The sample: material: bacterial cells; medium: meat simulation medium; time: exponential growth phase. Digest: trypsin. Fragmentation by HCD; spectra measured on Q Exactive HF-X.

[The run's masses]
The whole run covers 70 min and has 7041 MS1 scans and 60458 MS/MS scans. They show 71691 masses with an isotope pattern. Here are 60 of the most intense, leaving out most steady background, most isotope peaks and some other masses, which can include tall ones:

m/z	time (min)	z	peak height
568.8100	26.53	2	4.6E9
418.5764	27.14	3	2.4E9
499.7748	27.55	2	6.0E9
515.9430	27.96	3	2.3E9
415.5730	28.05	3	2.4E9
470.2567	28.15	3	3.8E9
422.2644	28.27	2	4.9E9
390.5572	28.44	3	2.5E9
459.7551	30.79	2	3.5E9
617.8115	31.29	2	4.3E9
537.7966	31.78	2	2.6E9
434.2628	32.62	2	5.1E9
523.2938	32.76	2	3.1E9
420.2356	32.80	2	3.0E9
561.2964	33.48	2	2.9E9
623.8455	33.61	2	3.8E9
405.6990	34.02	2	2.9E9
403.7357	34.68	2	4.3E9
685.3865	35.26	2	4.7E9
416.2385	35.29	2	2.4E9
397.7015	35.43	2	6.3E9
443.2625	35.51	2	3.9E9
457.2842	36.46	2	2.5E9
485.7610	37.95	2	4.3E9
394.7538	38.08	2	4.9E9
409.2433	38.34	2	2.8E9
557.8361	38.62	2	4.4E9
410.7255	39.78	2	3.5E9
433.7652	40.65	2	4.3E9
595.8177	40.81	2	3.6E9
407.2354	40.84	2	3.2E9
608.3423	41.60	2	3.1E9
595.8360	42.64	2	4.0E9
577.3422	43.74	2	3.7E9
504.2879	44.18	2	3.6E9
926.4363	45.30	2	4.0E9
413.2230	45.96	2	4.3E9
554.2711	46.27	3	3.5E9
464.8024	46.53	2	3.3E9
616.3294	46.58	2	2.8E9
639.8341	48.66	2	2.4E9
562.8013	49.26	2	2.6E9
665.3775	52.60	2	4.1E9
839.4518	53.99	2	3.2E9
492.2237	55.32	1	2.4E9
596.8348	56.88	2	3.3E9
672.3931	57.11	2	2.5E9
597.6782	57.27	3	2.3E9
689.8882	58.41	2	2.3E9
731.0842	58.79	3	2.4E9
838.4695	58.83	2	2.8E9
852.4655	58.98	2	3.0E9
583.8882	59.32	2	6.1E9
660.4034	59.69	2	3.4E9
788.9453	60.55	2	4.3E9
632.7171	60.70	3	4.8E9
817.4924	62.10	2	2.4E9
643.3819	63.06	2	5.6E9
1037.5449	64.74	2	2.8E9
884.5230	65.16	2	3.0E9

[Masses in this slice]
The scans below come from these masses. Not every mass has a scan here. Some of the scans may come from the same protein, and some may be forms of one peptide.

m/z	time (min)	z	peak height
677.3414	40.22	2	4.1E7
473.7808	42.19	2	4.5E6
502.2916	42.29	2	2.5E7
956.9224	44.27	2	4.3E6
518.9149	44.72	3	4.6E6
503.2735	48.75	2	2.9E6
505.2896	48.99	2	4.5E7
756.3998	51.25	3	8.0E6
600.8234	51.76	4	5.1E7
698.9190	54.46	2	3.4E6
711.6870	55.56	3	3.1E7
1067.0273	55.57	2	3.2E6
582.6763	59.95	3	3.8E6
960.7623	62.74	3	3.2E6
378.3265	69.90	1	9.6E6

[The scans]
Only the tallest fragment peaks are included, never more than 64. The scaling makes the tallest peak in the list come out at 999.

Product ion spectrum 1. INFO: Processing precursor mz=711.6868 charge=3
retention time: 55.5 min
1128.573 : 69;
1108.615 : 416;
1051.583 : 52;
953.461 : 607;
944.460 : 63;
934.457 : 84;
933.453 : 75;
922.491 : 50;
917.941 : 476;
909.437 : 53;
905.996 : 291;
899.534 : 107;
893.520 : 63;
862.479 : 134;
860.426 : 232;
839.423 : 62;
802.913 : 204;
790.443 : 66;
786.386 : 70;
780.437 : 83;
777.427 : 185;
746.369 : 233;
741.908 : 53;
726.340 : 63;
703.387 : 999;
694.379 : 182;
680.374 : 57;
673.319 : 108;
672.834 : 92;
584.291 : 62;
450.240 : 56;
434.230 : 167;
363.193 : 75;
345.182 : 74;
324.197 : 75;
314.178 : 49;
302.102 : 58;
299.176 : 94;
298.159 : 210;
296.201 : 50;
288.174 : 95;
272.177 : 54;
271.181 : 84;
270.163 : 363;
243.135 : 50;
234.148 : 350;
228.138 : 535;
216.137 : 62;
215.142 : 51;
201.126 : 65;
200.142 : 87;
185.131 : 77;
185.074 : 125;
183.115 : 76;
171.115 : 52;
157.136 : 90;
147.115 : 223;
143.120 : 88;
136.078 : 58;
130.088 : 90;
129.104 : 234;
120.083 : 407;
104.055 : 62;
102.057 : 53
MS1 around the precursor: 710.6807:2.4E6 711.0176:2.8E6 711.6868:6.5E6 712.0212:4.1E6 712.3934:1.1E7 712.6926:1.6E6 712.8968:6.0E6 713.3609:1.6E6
Interpretation: GGLADDLFTDRYEFVAESK
Probability correct: 99%
Source protein: PepSY domain-containing protein (BTBSAS_100026, A0A1D2L745)
Peak annotations:
1128.573 : 69 = unassigned;
1108.615 : 416 = unassigned;
1051.583 : 52 = unassigned;
953.461 : 607 = y16(2+);
944.460 : 63 = y16-18(2+);
934.457 : 84 = unassigned;
933.453 : 75 = unassigned;
922.491 : 50 = unassigned;
917.941 : 476 = y15(2+);
909.437 : 53 = unassigned;
905.996 : 291 = unassigned;
899.534 : 107 = unassigned;
893.520 : 63 = unassigned;
862.479 : 134 = unassigned;
860.426 : 232 = y14(2+);
839.423 : 62 = unassigned;
802.913 : 204 = y13(2+);
790.443 : 66 = unassigned;
786.386 : 70 = unassigned;
780.437 : 83 = unassigned;
777.427 : 185 = unassigned;
746.369 : 233 = y12(2+);
741.908 : 53 = unassigned;
726.340 : 63 = unassigned;
703.387 : 999 = unassigned;
694.379 : 182 = unassigned;
680.374 : 57 = y6;
673.319 : 108 = unassigned;
672.834 : 92 = y11(2+);
584.291 : 62 = unassigned;
450.240 : 56 = unassigned;
434.230 : 167 = y4;
363.193 : 75 = y3;
345.182 : 74 = y3-18;
324.197 : 75 = unassigned;
314.178 : 49 = unassigned;
302.102 : 58 = internal ADD;
299.176 : 94 = b4;
298.159 : 210 = unassigned;
296.201 : 50 = unassigned;
288.174 : 95 = unassigned;
272.177 : 54 = unassigned;
271.181 : 84 = a4;
270.163 : 363 = unassigned;
243.135 : 50 = unassigned;
234.148 : 350 = y2;
228.138 : 535 = b3;
216.137 : 62 = y2-18;
215.142 : 51 = unassigned;
201.126 : 65 = unassigned;
200.142 : 87 = a3;
185.131 : 77 = internal LA;
185.074 : 125 = unassigned;
183.115 : 76 = unassigned;
171.115 : 52 = internal GL;
157.136 : 90 = internal LA-28;
147.115 : 223 = y1;
143.120 : 88 = internal GL-28;
136.078 : 58 = immonium Y;
130.088 : 90 = y1-17;
129.104 : 234 = y1-18;
120.083 : 407 = immonium F;
104.055 : 62 = unassigned;
102.057 : 53 = immonium E

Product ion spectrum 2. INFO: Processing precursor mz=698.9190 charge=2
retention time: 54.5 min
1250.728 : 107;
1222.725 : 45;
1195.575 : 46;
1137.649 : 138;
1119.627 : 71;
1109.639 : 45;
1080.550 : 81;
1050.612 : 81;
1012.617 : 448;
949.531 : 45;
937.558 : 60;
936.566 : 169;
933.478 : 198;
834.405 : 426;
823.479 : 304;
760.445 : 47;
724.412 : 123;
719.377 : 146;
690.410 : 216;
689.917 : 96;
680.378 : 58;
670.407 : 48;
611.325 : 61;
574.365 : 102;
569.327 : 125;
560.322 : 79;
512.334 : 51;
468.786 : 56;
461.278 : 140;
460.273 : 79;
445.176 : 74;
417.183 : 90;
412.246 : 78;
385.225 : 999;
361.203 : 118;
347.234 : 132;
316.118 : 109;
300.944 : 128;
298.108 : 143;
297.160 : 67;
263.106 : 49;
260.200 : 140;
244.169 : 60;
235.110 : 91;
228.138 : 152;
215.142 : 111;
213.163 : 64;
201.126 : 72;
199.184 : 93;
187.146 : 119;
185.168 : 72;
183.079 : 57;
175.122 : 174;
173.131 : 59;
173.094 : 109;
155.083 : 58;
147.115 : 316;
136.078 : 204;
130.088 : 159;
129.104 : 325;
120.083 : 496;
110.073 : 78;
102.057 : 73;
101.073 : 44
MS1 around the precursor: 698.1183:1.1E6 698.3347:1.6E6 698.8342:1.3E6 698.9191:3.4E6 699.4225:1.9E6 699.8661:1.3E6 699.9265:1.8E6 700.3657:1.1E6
Interpretation: RIDPELVLNSLK
Probability correct: 99%
Source protein: PepSY domain-containing protein (BTBSAS_100026, A0A1D2L745)
Peak annotations:
1250.728 : 107 = b11;
1222.725 : 45 = y11-18;
1195.575 : 46 = unassigned;
1137.649 : 138 = b10;
1119.627 : 71 = b10-18;
1109.639 : 45 = y10-18;
1080.550 : 81 = unassigned;
1050.612 : 81 = b9;
1012.617 : 448 = y9;
949.531 : 45 = unassigned;
937.558 : 60 = unassigned;
936.566 : 169 = b8;
933.478 : 198 = unassigned;
834.405 : 426 = unassigned;
823.479 : 304 = b7;
760.445 : 47 = unassigned;
724.412 : 123 = b6;
719.377 : 146 = unassigned;
690.410 : 216 = precursor-17(2+);
689.917 : 96 = precursor-18(2+);
680.378 : 58 = unassigned;
670.407 : 48 = unassigned;
611.325 : 61 = b5;
574.365 : 102 = y5;
569.327 : 125 = b10(2+);
560.322 : 79 = b10-18(2+);
512.334 : 51 = unassigned;
468.786 : 56 = b8(2+);
461.278 : 140 = y4;
460.273 : 79 = b8-17(2+);
445.176 : 74 = unassigned;
417.183 : 90 = unassigned;
412.246 : 78 = b7(2+);
385.225 : 999 = b3;
361.203 : 118 = unassigned;
347.234 : 132 = y3;
316.118 : 109 = unassigned;
300.944 : 128 = unassigned;
298.108 : 143 = unassigned;
297.160 : 67 = unassigned;
263.106 : 49 = unassigned;
260.200 : 140 = y2;
244.169 : 60 = unassigned;
235.110 : 91 = unassigned;
228.138 : 152 = internal LN;
215.142 : 111 = unassigned;
213.163 : 64 = internal LV;
201.126 : 72 = internal SL;
199.184 : 93 = unassigned;
187.146 : 119 = unassigned;
185.168 : 72 = internal LV-28;
183.079 : 57 = unassigned;
175.122 : 174 = unassigned;
173.131 : 59 = internal SL-28;
173.094 : 109 = unassigned;
155.083 : 58 = unassigned;
147.115 : 316 = y1;
136.078 : 204 = unassigned;
130.088 : 159 = y1-17;
129.104 : 325 = y1-18;
120.083 : 496 = unassigned;
110.073 : 78 = unassigned;
102.057 : 73 = immonium E;
101.073 : 44 = unassigned

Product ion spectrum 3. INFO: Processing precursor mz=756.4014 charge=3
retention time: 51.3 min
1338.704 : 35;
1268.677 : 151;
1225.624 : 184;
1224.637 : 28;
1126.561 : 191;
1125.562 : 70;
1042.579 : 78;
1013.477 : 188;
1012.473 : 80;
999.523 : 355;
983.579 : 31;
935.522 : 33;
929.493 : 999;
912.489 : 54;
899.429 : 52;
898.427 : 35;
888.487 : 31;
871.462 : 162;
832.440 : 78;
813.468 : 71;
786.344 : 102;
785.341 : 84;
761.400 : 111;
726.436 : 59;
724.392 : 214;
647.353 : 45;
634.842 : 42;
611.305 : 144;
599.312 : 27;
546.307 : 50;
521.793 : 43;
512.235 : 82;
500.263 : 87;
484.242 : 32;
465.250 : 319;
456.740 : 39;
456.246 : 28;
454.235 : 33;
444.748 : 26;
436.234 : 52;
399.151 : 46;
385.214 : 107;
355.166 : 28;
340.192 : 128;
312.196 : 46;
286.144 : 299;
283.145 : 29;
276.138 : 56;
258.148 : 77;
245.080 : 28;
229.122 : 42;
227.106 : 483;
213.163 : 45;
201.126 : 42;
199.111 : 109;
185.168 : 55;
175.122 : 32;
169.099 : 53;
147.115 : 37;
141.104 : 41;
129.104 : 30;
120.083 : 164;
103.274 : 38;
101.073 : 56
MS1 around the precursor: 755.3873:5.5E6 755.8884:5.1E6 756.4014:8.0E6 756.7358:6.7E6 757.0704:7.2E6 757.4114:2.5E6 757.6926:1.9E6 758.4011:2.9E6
Interpretation: M[+15.9949]NHIVLFQPEIPANTGNISR
Probability correct: 99%
Source protein: Putative tRNA (cytidine(34)-2'-O)-methyltransferase (trmL, A0A1D2K9R3)
Peak annotations:
1338.704 : 35 = b11;
1268.677 : 151 = y12;
1225.624 : 184 = b10;
1224.637 : 28 = unassigned;
1126.561 : 191 = unassigned;
1125.562 : 70 = unassigned;
1042.579 : 78 = y10;
1013.477 : 188 = unassigned;
1012.473 : 80 = unassigned;
999.523 : 355 = b8;
983.579 : 31 = unassigned;
935.522 : 33 = b8-64;
929.493 : 999 = y9;
912.489 : 54 = unassigned;
899.429 : 52 = unassigned;
898.427 : 35 = unassigned;
888.487 : 31 = unassigned;
871.462 : 162 = b7;
832.440 : 78 = y8;
813.468 : 71 = unassigned;
786.344 : 102 = unassigned;
785.341 : 84 = unassigned;
761.400 : 111 = y7;
726.436 : 59 = unassigned;
724.392 : 214 = b6;
647.353 : 45 = y6;
634.842 : 42 = y12(2+);
611.305 : 144 = b5;
599.312 : 27 = unassigned;
546.307 : 50 = y5;
521.793 : 43 = y10(2+);
512.235 : 82 = b4;
500.263 : 87 = b8(2+);
484.242 : 32 = a4;
465.250 : 319 = y9(2+);
456.740 : 39 = y9-17(2+);
456.246 : 28 = y9-18(2+);
454.235 : 33 = unassigned;
444.748 : 26 = unassigned;
436.234 : 52 = b7(2+);
399.151 : 46 = b3;
385.214 : 107 = unassigned;
355.166 : 28 = internal QPE;
340.192 : 128 = internal PEI;
312.196 : 46 = unassigned;
286.144 : 299 = unassigned;
283.145 : 29 = internal PAN;
276.138 : 56 = internal FQ;
258.148 : 77 = unassigned;
245.080 : 28 = unassigned;
229.122 : 42 = unassigned;
227.106 : 483 = internal PE;
213.163 : 45 = internal IV;
201.126 : 42 = internal IS;
199.111 : 109 = internal PE-28;
185.168 : 55 = internal IV-28;
175.122 : 32 = y1;
169.099 : 53 = internal PA;
147.115 : 37 = unassigned;
141.104 : 41 = internal PA-28;
129.104 : 30 = unassigned;
120.083 : 164 = immonium F;
103.274 : 38 = unassigned;
101.073 : 56 = immonium Q
Likely also present: DGIVLNLSDESGYK (2+), giving y1 147.12, b3 286.14, b4 385.21, y4 454.24, y7 785.34, y8 898.43, y9 1012.47, y10 1125.56

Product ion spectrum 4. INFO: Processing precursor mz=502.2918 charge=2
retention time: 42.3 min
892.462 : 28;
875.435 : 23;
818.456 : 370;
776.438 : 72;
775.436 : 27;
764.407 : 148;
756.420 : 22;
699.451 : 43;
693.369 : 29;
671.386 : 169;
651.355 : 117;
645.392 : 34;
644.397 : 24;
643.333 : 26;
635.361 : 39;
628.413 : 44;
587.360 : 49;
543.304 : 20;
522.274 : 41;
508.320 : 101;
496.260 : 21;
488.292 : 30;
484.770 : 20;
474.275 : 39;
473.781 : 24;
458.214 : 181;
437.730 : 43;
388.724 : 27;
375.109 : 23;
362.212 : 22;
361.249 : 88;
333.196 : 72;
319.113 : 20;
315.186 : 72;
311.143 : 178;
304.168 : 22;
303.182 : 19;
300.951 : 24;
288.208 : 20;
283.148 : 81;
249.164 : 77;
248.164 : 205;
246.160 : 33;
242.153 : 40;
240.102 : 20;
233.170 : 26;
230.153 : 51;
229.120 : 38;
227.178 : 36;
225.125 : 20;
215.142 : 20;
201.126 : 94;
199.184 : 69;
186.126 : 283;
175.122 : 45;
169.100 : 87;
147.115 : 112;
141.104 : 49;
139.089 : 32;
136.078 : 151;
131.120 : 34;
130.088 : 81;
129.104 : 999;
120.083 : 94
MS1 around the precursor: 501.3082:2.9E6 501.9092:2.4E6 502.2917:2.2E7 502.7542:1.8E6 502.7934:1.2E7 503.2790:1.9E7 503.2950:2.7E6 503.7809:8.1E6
Interpretation: GKFYFITK
Probability correct: 99%
Source protein: Putative tRNA (cytidine(34)-2'-O)-methyltransferase (trmL, A0A1D2K9R3)
Peak annotations:
892.462 : 28 = unassigned;
875.435 : 23 = unassigned;
818.456 : 370 = y6;
776.438 : 72 = unassigned;
775.436 : 27 = unassigned;
764.407 : 148 = unassigned;
756.420 : 22 = b6;
699.451 : 43 = unassigned;
693.369 : 29 = unassigned;
671.386 : 169 = y5;
651.355 : 117 = unassigned;
645.392 : 34 = unassigned;
644.397 : 24 = unassigned;
643.333 : 26 = b5;
635.361 : 39 = unassigned;
628.413 : 44 = unassigned;
587.360 : 49 = unassigned;
543.304 : 20 = unassigned;
522.274 : 41 = unassigned;
508.320 : 101 = y4;
496.260 : 21 = b4;
488.292 : 30 = unassigned;
484.770 : 20 = unassigned;
474.275 : 39 = unassigned;
473.781 : 24 = y7(2+);
458.214 : 181 = internal FYF;
437.730 : 43 = unassigned;
388.724 : 27 = unassigned;
375.109 : 23 = unassigned;
362.212 : 22 = internal FIT;
361.249 : 88 = y3;
333.196 : 72 = b3;
319.113 : 20 = unassigned;
315.186 : 72 = b3-18;
311.143 : 178 = unassigned;
304.168 : 22 = unassigned;
303.182 : 19 = unassigned;
300.951 : 24 = unassigned;
288.208 : 20 = unassigned;
283.148 : 81 = unassigned;
249.164 : 77 = unassigned;
248.164 : 205 = y2;
246.160 : 33 = unassigned;
242.153 : 40 = unassigned;
240.102 : 20 = unassigned;
233.170 : 26 = unassigned;
230.153 : 51 = y2-18;
229.120 : 38 = unassigned;
227.178 : 36 = unassigned;
225.125 : 20 = unassigned;
215.142 : 20 = unassigned;
201.126 : 94 = unassigned;
199.184 : 69 = unassigned;
186.126 : 283 = b2;
175.122 : 45 = unassigned;
169.100 : 87 = b2-17;
147.115 : 112 = y1;
141.104 : 49 = unassigned;
139.089 : 32 = unassigned;
136.078 : 151 = immonium Y;
131.120 : 34 = unassigned;
130.088 : 81 = y1-17;
129.104 : 999 = y1-18;
120.083 : 94 = immonium F

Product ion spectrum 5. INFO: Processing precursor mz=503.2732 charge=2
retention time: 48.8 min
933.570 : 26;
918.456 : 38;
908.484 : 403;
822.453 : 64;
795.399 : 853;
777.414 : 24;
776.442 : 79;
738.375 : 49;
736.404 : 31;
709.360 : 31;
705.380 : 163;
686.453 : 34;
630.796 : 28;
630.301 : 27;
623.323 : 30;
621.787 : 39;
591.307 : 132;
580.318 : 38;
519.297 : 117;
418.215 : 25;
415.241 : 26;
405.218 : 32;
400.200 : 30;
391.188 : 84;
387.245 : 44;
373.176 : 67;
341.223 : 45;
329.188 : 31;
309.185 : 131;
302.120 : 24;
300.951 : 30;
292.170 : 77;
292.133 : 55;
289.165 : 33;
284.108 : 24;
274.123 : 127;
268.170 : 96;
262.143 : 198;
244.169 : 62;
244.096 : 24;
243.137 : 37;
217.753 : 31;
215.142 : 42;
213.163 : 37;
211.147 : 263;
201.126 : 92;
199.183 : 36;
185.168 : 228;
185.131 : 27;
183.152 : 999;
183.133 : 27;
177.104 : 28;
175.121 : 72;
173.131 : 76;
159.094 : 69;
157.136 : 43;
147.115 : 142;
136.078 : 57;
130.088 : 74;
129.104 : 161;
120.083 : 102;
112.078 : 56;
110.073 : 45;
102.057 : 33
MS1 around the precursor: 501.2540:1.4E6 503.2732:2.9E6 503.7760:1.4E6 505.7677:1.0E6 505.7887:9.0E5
Interpretation: PLGFSLEDK
Probability correct: 99%
Source protein: Putative tRNA (cytidine(34)-2'-O)-methyltransferase (trmL, A0A1D2K9R3)
Peak annotations:
933.570 : 26 = unassigned;
918.456 : 38 = unassigned;
908.484 : 403 = y8;
822.453 : 64 = unassigned;
795.399 : 853 = y7;
777.414 : 24 = unassigned;
776.442 : 79 = unassigned;
738.375 : 49 = y6;
736.404 : 31 = unassigned;
709.360 : 31 = unassigned;
705.380 : 163 = unassigned;
686.453 : 34 = unassigned;
630.796 : 28 = unassigned;
630.301 : 27 = unassigned;
623.323 : 30 = unassigned;
621.787 : 39 = unassigned;
591.307 : 132 = y5;
580.318 : 38 = unassigned;
519.297 : 117 = unassigned;
418.215 : 25 = unassigned;
415.241 : 26 = b4;
405.218 : 32 = internal LGFS;
400.200 : 30 = unassigned;
391.188 : 84 = y3;
387.245 : 44 = a4;
373.176 : 67 = y3-18;
341.223 : 45 = unassigned;
329.188 : 31 = unassigned;
309.185 : 131 = unassigned;
302.120 : 24 = unassigned;
300.951 : 30 = unassigned;
292.170 : 77 = unassigned;
292.133 : 55 = internal GFS;
289.165 : 33 = unassigned;
284.108 : 24 = unassigned;
274.123 : 127 = internal GFS-18;
268.170 : 96 = b3;
262.143 : 198 = y2;
244.169 : 62 = unassigned;
244.096 : 24 = unassigned;
243.137 : 37 = internal LE;
217.753 : 31 = unassigned;
215.142 : 42 = internal LE-28;
213.163 : 37 = unassigned;
211.147 : 263 = b2;
201.126 : 92 = internal SL;
199.183 : 36 = unassigned;
185.168 : 228 = unassigned;
185.131 : 27 = unassigned;
183.152 : 999 = a2;
183.133 : 27 = unassigned;
177.104 : 28 = unassigned;
175.121 : 72 = unassigned;
173.131 : 76 = internal SL-28;
159.094 : 69 = unassigned;
157.136 : 43 = unassigned;
147.115 : 142 = y1;
136.078 : 57 = unassigned;
130.088 : 74 = y1-17;
129.104 : 161 = y1-18;
120.083 : 102 = immonium F;
112.078 : 56 = unassigned;
110.073 : 45 = unassigned;
102.057 : 33 = immonium E

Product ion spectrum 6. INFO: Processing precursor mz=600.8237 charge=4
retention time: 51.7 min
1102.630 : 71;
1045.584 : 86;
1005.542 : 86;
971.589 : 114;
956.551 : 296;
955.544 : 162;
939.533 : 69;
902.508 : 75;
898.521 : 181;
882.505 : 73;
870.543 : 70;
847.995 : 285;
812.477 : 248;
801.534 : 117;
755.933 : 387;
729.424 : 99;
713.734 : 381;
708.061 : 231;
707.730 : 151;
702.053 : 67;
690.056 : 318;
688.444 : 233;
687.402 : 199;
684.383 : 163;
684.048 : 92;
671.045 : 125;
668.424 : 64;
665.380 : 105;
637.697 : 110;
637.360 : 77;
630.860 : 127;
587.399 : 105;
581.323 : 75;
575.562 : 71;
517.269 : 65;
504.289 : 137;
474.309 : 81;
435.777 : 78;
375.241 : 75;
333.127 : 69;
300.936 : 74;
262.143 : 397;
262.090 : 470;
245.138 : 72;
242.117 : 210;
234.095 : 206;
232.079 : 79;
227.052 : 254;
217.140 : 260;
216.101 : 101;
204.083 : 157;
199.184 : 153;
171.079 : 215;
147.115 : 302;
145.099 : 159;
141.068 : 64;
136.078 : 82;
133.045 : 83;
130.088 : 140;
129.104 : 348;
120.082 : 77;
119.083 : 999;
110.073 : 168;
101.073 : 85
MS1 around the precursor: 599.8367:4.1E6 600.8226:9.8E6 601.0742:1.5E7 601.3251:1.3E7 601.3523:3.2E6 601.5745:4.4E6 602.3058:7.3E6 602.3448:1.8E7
Interpretation: TC[+57.0215]AGTNTALHLVRPLGFSLEDK
Probability correct: 99%
Source protein: Putative tRNA (cytidine(34)-2'-O)-methyltransferase (trmL, A0A1D2K9R3)
Peak annotations:
1102.630 : 71 = unassigned;
1045.584 : 86 = unassigned;
1005.542 : 86 = y9;
971.589 : 114 = unassigned;
956.551 : 296 = unassigned;
955.544 : 162 = y17(2+);
939.533 : 69 = unassigned;
902.508 : 75 = unassigned;
898.521 : 181 = y16(2+);
882.505 : 73 = unassigned;
870.543 : 70 = unassigned;
847.995 : 285 = y15(2+);
812.477 : 248 = y14(2+);
801.534 : 117 = unassigned;
755.933 : 387 = y13(2+);
729.424 : 99 = unassigned;
713.734 : 381 = y20(3+);
708.061 : 231 = unassigned;
707.730 : 151 = unassigned;
702.053 : 67 = unassigned;
690.056 : 318 = y19(3+);
688.444 : 233 = unassigned;
687.402 : 199 = y12(2+);
684.383 : 163 = unassigned;
684.048 : 92 = unassigned;
671.045 : 125 = y18(3+);
668.424 : 64 = unassigned;
665.380 : 105 = unassigned;
637.697 : 110 = y17(3+) 13C;
637.360 : 77 = y17(3+);
630.860 : 127 = y11(2+);
587.399 : 105 = unassigned;
581.323 : 75 = y10(2+);
575.562 : 71 = y21(4+);
517.269 : 65 = unassigned;
504.289 : 137 = y13(3+);
474.309 : 81 = unassigned;
435.777 : 78 = unassigned;
375.241 : 75 = unassigned;
333.127 : 69 = b3;
300.936 : 74 = unassigned;
262.143 : 397 = y2;
262.090 : 470 = b2;
245.138 : 72 = unassigned;
242.117 : 210 = unassigned;
234.095 : 206 = a2;
232.079 : 79 = internal C[+57.0215]A;
227.052 : 254 = unassigned;
217.140 : 260 = unassigned;
216.101 : 101 = internal TN;
204.083 : 157 = internal C[+57.0215]A-28;
199.184 : 153 = unassigned;
171.079 : 215 = unassigned;
147.115 : 302 = y1;
145.099 : 159 = unassigned;
141.068 : 64 = unassigned;
136.078 : 82 = unassigned;
133.045 : 83 = immonium C(cam);
130.088 : 140 = y1-17;
129.104 : 348 = y1-18;
120.082 : 77 = immonium F;
119.083 : 999 = unassigned;
110.073 : 168 = immonium H;
101.073 : 85 = unassigned

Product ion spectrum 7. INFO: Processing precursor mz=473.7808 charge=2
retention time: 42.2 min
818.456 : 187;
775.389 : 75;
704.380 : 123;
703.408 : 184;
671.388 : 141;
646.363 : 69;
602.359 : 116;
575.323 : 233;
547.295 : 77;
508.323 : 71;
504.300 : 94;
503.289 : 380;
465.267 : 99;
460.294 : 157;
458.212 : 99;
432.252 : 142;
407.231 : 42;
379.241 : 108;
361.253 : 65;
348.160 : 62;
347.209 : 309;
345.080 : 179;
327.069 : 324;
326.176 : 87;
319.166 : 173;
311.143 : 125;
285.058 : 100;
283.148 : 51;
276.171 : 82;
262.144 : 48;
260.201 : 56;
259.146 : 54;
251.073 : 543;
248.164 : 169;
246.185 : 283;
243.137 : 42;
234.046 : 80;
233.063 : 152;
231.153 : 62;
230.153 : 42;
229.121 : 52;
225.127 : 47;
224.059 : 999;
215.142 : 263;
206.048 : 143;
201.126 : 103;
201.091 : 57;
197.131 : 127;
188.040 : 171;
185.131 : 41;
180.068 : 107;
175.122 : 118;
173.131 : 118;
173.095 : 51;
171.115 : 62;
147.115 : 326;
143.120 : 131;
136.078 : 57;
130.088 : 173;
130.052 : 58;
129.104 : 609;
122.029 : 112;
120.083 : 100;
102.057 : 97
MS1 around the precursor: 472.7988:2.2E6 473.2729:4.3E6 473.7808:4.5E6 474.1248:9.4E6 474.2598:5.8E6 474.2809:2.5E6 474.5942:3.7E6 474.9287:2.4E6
Against scan 4, the neutral mass is about 57.02 Da lighter. The peaks in common include scan 4's y1, y2, y3, y4, y5 and y6. Shifted by that mass: scan 4's b3 to 276.17 (b2 here).
Interpretation: KFYFITK
Probability correct: 98%
Source protein: Putative tRNA (cytidine(34)-2'-O)-methyltransferase (trmL, A0A1D2K9R3)
Peak annotations:
818.456 : 187 = y6;
775.389 : 75 = unassigned;
704.380 : 123 = unassigned;
703.408 : 184 = unassigned;
671.388 : 141 = y5;
646.363 : 69 = unassigned;
602.359 : 116 = unassigned;
575.323 : 233 = unassigned;
547.295 : 77 = unassigned;
508.323 : 71 = y4;
504.300 : 94 = unassigned;
503.289 : 380 = unassigned;
465.267 : 99 = precursor-17(2+);
460.294 : 157 = unassigned;
458.212 : 99 = unassigned;
432.252 : 142 = unassigned;
407.231 : 42 = unassigned;
379.241 : 108 = unassigned;
361.253 : 65 = y3;
348.160 : 62 = unassigned;
347.209 : 309 = unassigned;
345.080 : 179 = unassigned;
327.069 : 324 = unassigned;
326.176 : 87 = unassigned;
319.166 : 173 = unassigned;
311.143 : 125 = unassigned;
285.058 : 100 = unassigned;
283.148 : 51 = unassigned;
276.171 : 82 = b2;
262.144 : 48 = unassigned;
260.201 : 56 = unassigned;
259.146 : 54 = b2-17;
251.073 : 543 = unassigned;
248.164 : 169 = y2;
246.185 : 283 = unassigned;
243.137 : 42 = unassigned;
234.046 : 80 = unassigned;
233.063 : 152 = unassigned;
231.153 : 62 = unassigned;
230.153 : 42 = y2-18;
229.121 : 52 = unassigned;
225.127 : 47 = unassigned;
224.059 : 999 = unassigned;
215.142 : 263 = unassigned;
206.048 : 143 = unassigned;
201.126 : 103 = unassigned;
201.091 : 57 = unassigned;
197.131 : 127 = unassigned;
188.040 : 171 = unassigned;
185.131 : 41 = unassigned;
180.068 : 107 = unassigned;
175.122 : 118 = unassigned;
173.131 : 118 = unassigned;
173.095 : 51 = unassigned;
171.115 : 62 = unassigned;
147.115 : 326 = y1;
143.120 : 131 = unassigned;
136.078 : 57 = immonium Y;
130.088 : 173 = y1-17;
130.052 : 58 = unassigned;
129.104 : 609 = y1-18;
122.029 : 112 = unassigned;
120.083 : 100 = immonium F;
102.057 : 97 = unassigned

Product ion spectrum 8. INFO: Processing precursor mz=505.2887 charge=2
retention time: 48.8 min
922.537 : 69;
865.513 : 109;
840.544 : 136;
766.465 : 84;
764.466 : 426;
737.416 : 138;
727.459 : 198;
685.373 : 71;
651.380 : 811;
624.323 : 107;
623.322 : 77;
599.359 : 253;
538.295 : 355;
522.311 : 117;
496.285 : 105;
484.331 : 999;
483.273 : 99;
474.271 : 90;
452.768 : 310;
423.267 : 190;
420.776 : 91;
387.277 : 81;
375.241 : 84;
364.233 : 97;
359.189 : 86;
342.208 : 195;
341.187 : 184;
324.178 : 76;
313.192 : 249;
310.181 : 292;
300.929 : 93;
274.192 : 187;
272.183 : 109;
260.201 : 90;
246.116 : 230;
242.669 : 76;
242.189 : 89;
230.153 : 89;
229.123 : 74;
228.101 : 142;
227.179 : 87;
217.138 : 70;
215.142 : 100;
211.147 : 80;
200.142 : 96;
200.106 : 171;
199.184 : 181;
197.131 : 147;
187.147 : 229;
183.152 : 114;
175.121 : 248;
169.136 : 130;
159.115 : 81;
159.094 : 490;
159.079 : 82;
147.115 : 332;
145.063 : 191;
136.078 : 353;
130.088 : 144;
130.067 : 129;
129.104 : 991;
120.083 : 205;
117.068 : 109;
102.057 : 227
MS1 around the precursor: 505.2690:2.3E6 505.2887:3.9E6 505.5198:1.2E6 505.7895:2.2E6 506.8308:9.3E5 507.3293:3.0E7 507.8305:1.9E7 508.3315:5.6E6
Interpretation: SGTLIDLYK
Probability correct: 99%
Source protein: PepSY domain-containing protein (BTBSAS_100026, A0A1D2L745)
Peak annotations:
922.537 : 69 = y8;
865.513 : 109 = y7;
840.544 : 136 = unassigned;
766.465 : 84 = unassigned;
764.466 : 426 = y6;
737.416 : 138 = unassigned;
727.459 : 198 = unassigned;
685.373 : 71 = unassigned;
651.380 : 811 = y5;
624.323 : 107 = unassigned;
623.322 : 77 = unassigned;
599.359 : 253 = unassigned;
538.295 : 355 = y4;
522.311 : 117 = unassigned;
496.285 : 105 = precursor-18(2+);
484.331 : 999 = unassigned;
483.273 : 99 = unassigned;
474.271 : 90 = unassigned;
452.768 : 310 = y8-18(2+);
423.267 : 190 = y3;
420.776 : 91 = unassigned;
387.277 : 81 = unassigned;
375.241 : 84 = unassigned;
364.233 : 97 = unassigned;
359.189 : 86 = unassigned;
342.208 : 195 = internal LID;
341.187 : 184 = b4-18;
324.178 : 76 = unassigned;
313.192 : 249 = unassigned;
310.181 : 292 = y2;
300.929 : 93 = unassigned;
274.192 : 187 = unassigned;
272.183 : 109 = unassigned;
260.201 : 90 = unassigned;
246.116 : 230 = unassigned;
242.669 : 76 = unassigned;
242.189 : 89 = unassigned;
230.153 : 89 = unassigned;
229.123 : 74 = unassigned;
228.101 : 142 = b3-18;
227.179 : 87 = unassigned;
217.138 : 70 = unassigned;
215.142 : 100 = unassigned;
211.147 : 80 = unassigned;
200.142 : 96 = unassigned;
200.106 : 171 = unassigned;
199.184 : 181 = unassigned;
197.131 : 147 = unassigned;
187.147 : 229 = unassigned;
183.152 : 114 = unassigned;
175.121 : 248 = unassigned;
169.136 : 130 = unassigned;
159.115 : 81 = unassigned;
159.094 : 490 = unassigned;
159.079 : 82 = unassigned;
147.115 : 332 = y1;
145.063 : 191 = b2;
136.078 : 353 = immonium Y;
130.088 : 144 = y1-17;
130.067 : 129 = unassigned;
129.104 : 991 = y1-18;
120.083 : 205 = unassigned;
117.068 : 109 = a2;
102.057 : 227 = unassigned
Likely also present: TKEM[+15.9949]DEEWLLKDPIVR (4+), giving y1 175.12, b2 230.15, y2 274.19, y3 387.28, y4 484.33, y5 599.36, y6 727.46, y7 840.54

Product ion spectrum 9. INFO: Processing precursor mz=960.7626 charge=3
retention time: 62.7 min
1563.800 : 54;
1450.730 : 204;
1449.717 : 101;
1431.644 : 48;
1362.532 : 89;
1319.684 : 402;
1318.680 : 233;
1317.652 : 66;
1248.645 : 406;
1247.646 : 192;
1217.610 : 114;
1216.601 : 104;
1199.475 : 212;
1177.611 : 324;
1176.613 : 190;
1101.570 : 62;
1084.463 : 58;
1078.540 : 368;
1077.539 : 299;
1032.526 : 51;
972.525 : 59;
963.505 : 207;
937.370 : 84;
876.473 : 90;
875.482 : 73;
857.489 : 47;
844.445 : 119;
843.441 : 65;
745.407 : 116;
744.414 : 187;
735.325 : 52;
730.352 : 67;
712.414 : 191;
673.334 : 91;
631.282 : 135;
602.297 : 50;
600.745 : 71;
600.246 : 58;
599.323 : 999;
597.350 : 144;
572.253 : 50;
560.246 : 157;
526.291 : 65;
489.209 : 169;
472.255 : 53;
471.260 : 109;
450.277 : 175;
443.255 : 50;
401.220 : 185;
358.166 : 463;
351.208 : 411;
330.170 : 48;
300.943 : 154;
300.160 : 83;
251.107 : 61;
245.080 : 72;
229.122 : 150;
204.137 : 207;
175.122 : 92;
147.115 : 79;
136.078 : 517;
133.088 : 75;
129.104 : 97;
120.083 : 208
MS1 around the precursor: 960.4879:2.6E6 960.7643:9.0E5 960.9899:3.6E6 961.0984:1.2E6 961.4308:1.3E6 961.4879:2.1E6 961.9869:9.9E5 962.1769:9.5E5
Interpretation: FGEHTYSDFDYSNTDEDIFFVFGK
Probability correct: 99%
Source protein: Putative tRNA (cytidine(34)-2'-O)-methyltransferase (trmL, A0A1D2K9R3)
Peak annotations:
1563.800 : 54 = unassigned;
1450.730 : 204 = unassigned;
1449.717 : 101 = unassigned;
1431.644 : 48 = unassigned;
1362.532 : 89 = b11;
1319.684 : 402 = unassigned;
1318.680 : 233 = unassigned;
1317.652 : 66 = y11;
1248.645 : 406 = unassigned;
1247.646 : 192 = unassigned;
1217.610 : 114 = y10 13C;
1216.601 : 104 = y10;
1199.475 : 212 = b10;
1177.611 : 324 = unassigned;
1176.613 : 190 = unassigned;
1101.570 : 62 = y9;
1084.463 : 58 = b9;
1078.540 : 368 = unassigned;
1077.539 : 299 = unassigned;
1032.526 : 51 = unassigned;
972.525 : 59 = y8;
963.505 : 207 = unassigned;
937.370 : 84 = b8;
876.473 : 90 = unassigned;
875.482 : 73 = unassigned;
857.489 : 47 = y7;
844.445 : 119 = unassigned;
843.441 : 65 = unassigned;
745.407 : 116 = unassigned;
744.414 : 187 = y6;
735.325 : 52 = b6;
730.352 : 67 = unassigned;
712.414 : 191 = unassigned;
673.334 : 91 = unassigned;
631.282 : 135 = unassigned;
602.297 : 50 = unassigned;
600.745 : 71 = b10(2+) 13C;
600.246 : 58 = b10(2+);
599.323 : 999 = unassigned;
597.350 : 144 = y5;
572.253 : 50 = b5;
560.246 : 157 = unassigned;
526.291 : 65 = unassigned;
489.209 : 169 = unassigned;
472.255 : 53 = unassigned;
471.260 : 109 = unassigned;
450.277 : 175 = y4;
443.255 : 50 = unassigned;
401.220 : 185 = unassigned;
358.166 : 463 = unassigned;
351.208 : 411 = y3;
330.170 : 48 = unassigned;
300.943 : 154 = unassigned;
300.160 : 83 = unassigned;
251.107 : 61 = unassigned;
245.080 : 72 = unassigned;
229.122 : 150 = unassigned;
204.137 : 207 = y2;
175.122 : 92 = unassigned;
147.115 : 79 = y1;
136.078 : 517 = immonium Y;
133.088 : 75 = unassigned;
129.104 : 97 = y1-18;
120.083 : 208 = immonium F
Likely also present: IDELMAAVDSYIPTPER (2+), giving y1 175.12, b2 229.12, b3 358.17, y3 401.22, y5 599.32, b6 673.33, b8 843.44, y9 1077.54, y11 1247.65, y12 1318.68, y13 1449.72

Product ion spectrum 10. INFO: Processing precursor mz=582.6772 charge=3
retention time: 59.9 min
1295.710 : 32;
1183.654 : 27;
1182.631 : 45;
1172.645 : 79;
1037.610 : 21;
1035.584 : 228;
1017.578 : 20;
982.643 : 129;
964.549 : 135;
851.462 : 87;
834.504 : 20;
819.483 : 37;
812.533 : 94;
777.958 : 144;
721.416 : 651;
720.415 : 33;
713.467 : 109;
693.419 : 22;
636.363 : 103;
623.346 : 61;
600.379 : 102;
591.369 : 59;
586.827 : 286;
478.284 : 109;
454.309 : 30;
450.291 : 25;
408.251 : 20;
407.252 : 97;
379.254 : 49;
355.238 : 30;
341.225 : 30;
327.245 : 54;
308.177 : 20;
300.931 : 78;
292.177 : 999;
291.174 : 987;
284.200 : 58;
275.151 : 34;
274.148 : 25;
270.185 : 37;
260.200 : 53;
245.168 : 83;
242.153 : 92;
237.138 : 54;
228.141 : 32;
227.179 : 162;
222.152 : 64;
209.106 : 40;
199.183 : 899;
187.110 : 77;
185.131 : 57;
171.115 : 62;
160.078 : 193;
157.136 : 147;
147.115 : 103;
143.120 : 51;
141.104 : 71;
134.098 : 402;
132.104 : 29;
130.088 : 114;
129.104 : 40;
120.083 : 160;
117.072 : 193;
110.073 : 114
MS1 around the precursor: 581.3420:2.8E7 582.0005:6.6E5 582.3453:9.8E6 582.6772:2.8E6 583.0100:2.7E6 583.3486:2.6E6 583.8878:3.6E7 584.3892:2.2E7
Interpretation: IIQVINDQFQVWLK picked at isotope +2
Probability correct: 60%
Next best: something else [40%]
Source protein: YhaN AAA domain-containing protein (CKN69_08470, A0A7Z8CYC6, Carnobacterium divergens), if the peptide is right
Peak annotations:
1295.710 : 32 = unassigned;
1183.654 : 27 = unassigned;
1182.631 : 45 = b10-17;
1172.645 : 79 = unassigned;
1037.610 : 21 = unassigned;
1035.584 : 228 = unassigned;
1017.578 : 20 = unassigned;
982.643 : 129 = unassigned;
964.549 : 135 = unassigned;
851.462 : 87 = unassigned;
834.504 : 20 = unassigned;
819.483 : 37 = unassigned;
812.533 : 94 = unassigned;
777.958 : 144 = unassigned;
721.416 : 651 = unassigned;
720.415 : 33 = unassigned;
713.467 : 109 = unassigned;
693.419 : 22 = unassigned;
636.363 : 103 = unassigned;
623.346 : 61 = unassigned;
600.379 : 102 = unassigned;
591.369 : 59 = unassigned;
586.827 : 286 = unassigned;
478.284 : 109 = unassigned;
454.309 : 30 = b4;
450.291 : 25 = unassigned;
408.251 : 20 = unassigned;
407.252 : 97 = unassigned;
379.254 : 49 = unassigned;
355.238 : 30 = b3;
341.225 : 30 = unassigned;
327.245 : 54 = a3;
308.177 : 20 = unassigned;
300.931 : 78 = unassigned;
292.177 : 999 = unassigned;
291.174 : 987 = unassigned;
284.200 : 58 = unassigned;
275.151 : 34 = unassigned;
274.148 : 25 = unassigned;
270.185 : 37 = unassigned;
260.200 : 53 = y2;
245.168 : 83 = unassigned;
242.153 : 92 = unassigned;
237.138 : 54 = unassigned;
228.141 : 32 = unassigned;
227.179 : 162 = b2;
222.152 : 64 = unassigned;
209.106 : 40 = unassigned;
199.183 : 899 = a2;
187.110 : 77 = unassigned;
185.131 : 57 = unassigned;
171.115 : 62 = unassigned;
160.078 : 193 = unassigned;
157.136 : 147 = unassigned;
147.115 : 103 = y1;
143.120 : 51 = unassigned;
141.104 : 71 = unassigned;
134.098 : 402 = unassigned;
132.104 : 29 = unassigned;
130.088 : 114 = y1-17;
129.104 : 40 = y1-18;
120.083 : 160 = immonium F;
117.072 : 193 = unassigned;
110.073 : 114 = unassigned

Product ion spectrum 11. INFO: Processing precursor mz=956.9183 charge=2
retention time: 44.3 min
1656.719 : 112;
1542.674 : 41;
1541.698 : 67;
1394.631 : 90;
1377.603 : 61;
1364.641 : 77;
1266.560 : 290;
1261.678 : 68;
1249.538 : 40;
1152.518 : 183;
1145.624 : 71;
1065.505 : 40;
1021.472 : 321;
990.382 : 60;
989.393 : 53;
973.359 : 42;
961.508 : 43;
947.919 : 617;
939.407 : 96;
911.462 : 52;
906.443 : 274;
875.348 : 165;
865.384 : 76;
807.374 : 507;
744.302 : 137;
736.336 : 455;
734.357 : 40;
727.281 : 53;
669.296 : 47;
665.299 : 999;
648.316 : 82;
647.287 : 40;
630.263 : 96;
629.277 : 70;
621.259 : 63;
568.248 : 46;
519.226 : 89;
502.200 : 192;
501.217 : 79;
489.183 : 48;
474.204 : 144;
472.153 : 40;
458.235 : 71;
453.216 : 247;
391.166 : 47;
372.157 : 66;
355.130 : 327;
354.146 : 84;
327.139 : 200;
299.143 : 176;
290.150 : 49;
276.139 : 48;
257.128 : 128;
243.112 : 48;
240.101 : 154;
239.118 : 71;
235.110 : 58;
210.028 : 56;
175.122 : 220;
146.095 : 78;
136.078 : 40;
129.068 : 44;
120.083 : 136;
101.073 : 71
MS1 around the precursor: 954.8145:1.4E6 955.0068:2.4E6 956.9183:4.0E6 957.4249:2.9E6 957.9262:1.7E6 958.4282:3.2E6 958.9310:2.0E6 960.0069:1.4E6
Interpretation: QQDFQNMDVAAPDYDR
Probability correct: 90%
Source protein: Putative tRNA (cytidine(34)-2'-O)-methyltransferase (trmL, A0A1D2K9R3)
Peak annotations:
1656.719 : 112 = y14;
1542.674 : 41 = unassigned;
1541.698 : 67 = y13;
1394.631 : 90 = y12;
1377.603 : 61 = y12-17;
1364.641 : 77 = unassigned;
1266.560 : 290 = y11;
1261.678 : 68 = unassigned;
1249.538 : 40 = y11-17;
1152.518 : 183 = y10;
1145.624 : 71 = unassigned;
1065.505 : 40 = unassigned;
1021.472 : 321 = y9;
990.382 : 60 = b8-17;
989.393 : 53 = b8-18;
973.359 : 42 = unassigned;
961.508 : 43 = unassigned;
947.919 : 617 = precursor-18(2+);
939.407 : 96 = unassigned;
911.462 : 52 = unassigned;
906.443 : 274 = y8;
875.348 : 165 = b7-17;
865.384 : 76 = unassigned;
807.374 : 507 = y7;
744.302 : 137 = b6-17;
736.336 : 455 = y6;
734.357 : 40 = unassigned;
727.281 : 53 = unassigned;
669.296 : 47 = unassigned;
665.299 : 999 = y5;
648.316 : 82 = unassigned;
647.287 : 40 = b5;
630.263 : 96 = b5-17;
629.277 : 70 = b5-18;
621.259 : 63 = unassigned;
568.248 : 46 = y10-17(2+);
519.226 : 89 = b4;
502.200 : 192 = b4-17;
501.217 : 79 = b4-18;
489.183 : 48 = internal QNMD;
474.204 : 144 = unassigned;
472.153 : 40 = unassigned;
458.235 : 71 = unassigned;
453.216 : 247 = y3;
391.166 : 47 = internal QDF;
372.157 : 66 = b3;
355.130 : 327 = b3-17;
354.146 : 84 = b3-18;
327.139 : 200 = unassigned;
299.143 : 176 = unassigned;
290.150 : 49 = y2;
276.139 : 48 = internal FQ;
257.128 : 128 = b2;
243.112 : 48 = internal QN;
240.101 : 154 = b2-17;
239.118 : 71 = b2-18;
235.110 : 58 = unassigned;
210.028 : 56 = unassigned;
175.122 : 220 = y1;
146.095 : 78 = unassigned;
136.078 : 40 = immonium Y;
129.068 : 44 = unassigned;
120.083 : 136 = immonium F;
101.073 : 71 = a1

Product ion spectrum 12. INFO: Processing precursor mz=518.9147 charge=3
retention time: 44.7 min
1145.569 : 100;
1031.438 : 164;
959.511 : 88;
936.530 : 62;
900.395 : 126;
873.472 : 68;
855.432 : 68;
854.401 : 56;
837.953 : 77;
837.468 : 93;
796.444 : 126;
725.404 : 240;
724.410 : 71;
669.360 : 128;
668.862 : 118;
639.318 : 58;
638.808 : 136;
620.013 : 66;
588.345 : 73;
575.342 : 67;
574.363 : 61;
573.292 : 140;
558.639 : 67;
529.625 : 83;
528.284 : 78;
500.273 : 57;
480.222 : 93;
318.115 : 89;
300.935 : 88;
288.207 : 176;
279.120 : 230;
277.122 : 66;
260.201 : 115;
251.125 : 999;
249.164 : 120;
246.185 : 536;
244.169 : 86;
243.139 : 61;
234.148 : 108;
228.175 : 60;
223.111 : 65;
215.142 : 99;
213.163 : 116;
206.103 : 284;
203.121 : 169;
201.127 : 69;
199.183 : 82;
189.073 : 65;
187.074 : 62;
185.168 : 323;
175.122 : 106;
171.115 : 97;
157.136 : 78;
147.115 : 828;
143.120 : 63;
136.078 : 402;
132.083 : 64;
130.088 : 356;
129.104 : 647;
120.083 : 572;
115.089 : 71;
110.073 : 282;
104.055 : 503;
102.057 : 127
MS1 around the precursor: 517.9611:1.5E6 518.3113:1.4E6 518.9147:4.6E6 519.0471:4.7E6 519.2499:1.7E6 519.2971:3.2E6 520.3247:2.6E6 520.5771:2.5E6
Interpretation: MFMGEYAHNIDVK
Probability correct: 99%
Source protein: Transcriptional regulator MraZ (mraZ, A0A1D2K4J8)
Peak annotations:
1145.569 : 100 = y10;
1031.438 : 164 = unassigned;
959.511 : 88 = y8;
936.530 : 62 = unassigned;
900.395 : 126 = unassigned;
873.472 : 68 = unassigned;
855.432 : 68 = unassigned;
854.401 : 56 = unassigned;
837.953 : 77 = unassigned;
837.468 : 93 = unassigned;
796.444 : 126 = y7;
725.404 : 240 = y6;
724.410 : 71 = unassigned;
669.360 : 128 = unassigned;
668.862 : 118 = unassigned;
639.318 : 58 = unassigned;
638.808 : 136 = y11(2+);
620.013 : 66 = unassigned;
588.345 : 73 = y5;
575.342 : 67 = unassigned;
574.363 : 61 = unassigned;
573.292 : 140 = y10(2+);
558.639 : 67 = unassigned;
529.625 : 83 = unassigned;
528.284 : 78 = unassigned;
500.273 : 57 = unassigned;
480.222 : 93 = unassigned;
318.115 : 89 = internal MGE;
300.935 : 88 = unassigned;
288.207 : 176 = unassigned;
279.120 : 230 = b2;
277.122 : 66 = unassigned;
260.201 : 115 = unassigned;
251.125 : 999 = a2;
249.164 : 120 = unassigned;
246.185 : 536 = y2;
244.169 : 86 = unassigned;
243.139 : 61 = unassigned;
234.148 : 108 = unassigned;
228.175 : 60 = y2-18;
223.111 : 65 = unassigned;
215.142 : 99 = unassigned;
213.163 : 116 = unassigned;
206.103 : 284 = unassigned;
203.121 : 169 = unassigned;
201.127 : 69 = unassigned;
199.183 : 82 = unassigned;
189.073 : 65 = internal MG;
187.074 : 62 = internal GE;
185.168 : 323 = unassigned;
175.122 : 106 = unassigned;
171.115 : 97 = unassigned;
157.136 : 78 = unassigned;
147.115 : 828 = y1;
143.120 : 63 = unassigned;
136.078 : 402 = immonium Y;
132.083 : 64 = unassigned;
130.088 : 356 = y1-17;
129.104 : 647 = y1-18;
120.083 : 572 = immonium F;
115.089 : 71 = unassigned;
110.073 : 282 = immonium H;
104.055 : 503 = immonium M;
102.057 : 127 = immonium E

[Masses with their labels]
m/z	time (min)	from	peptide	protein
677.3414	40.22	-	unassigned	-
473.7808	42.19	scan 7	KFYFITK	trmL
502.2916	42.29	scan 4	GKFYFITK	trmL
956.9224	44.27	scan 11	QQDFQNMDVAAPDYDR	trmL
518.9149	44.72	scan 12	MFMGEYAHNIDVK	mraZ
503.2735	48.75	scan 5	PLGFSLEDK	trmL
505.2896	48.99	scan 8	SGTLIDLYK	PepSY domain-containing protein (A0A1D2L745)
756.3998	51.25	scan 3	M[+15.9949]NHIVLFQPEIPANTGNISR	trmL
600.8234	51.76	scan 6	TC[+57.0215]AGTNTALHLVRPLGFSLEDK	trmL
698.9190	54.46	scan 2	RIDPELVLNSLK	PepSY domain-containing protein (A0A1D2L745)
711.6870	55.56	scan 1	GGLADDLFTDRYEFVAESK	PepSY domain-containing protein (A0A1D2L745)
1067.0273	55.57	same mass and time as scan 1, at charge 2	GGLADDLFTDRYEFVAESK	PepSY domain-containing protein (A0A1D2L745)
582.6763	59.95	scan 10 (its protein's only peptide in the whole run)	IIQVINDQFQVWLK picked at isotope +2 (uncertain)	YhaN AAA domain-containing protein (A0A7Z8CYC6), if the peptide is right (rests on one peptide)
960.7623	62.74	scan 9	FGEHTYSDFDYSNTDEDIFFVFGK	trmL
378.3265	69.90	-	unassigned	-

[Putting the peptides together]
- Scans 1, 2 and 8: 3 peptides of PepSY domain-containing protein (BTBSAS_100026, A0A1D2L745). These scans cover residues 37-48 and 81-108 of its 110 residues.
- Scans 3, 4, 5, 6, 7, 9 and 11: 7 peptides of Putative tRNA (cytidine(34)-2'-O)-methyltransferase (trmL, A0A1D2K9R3). These scans cover residues 2-43, 74-105 and 150-165 of its 171 residues.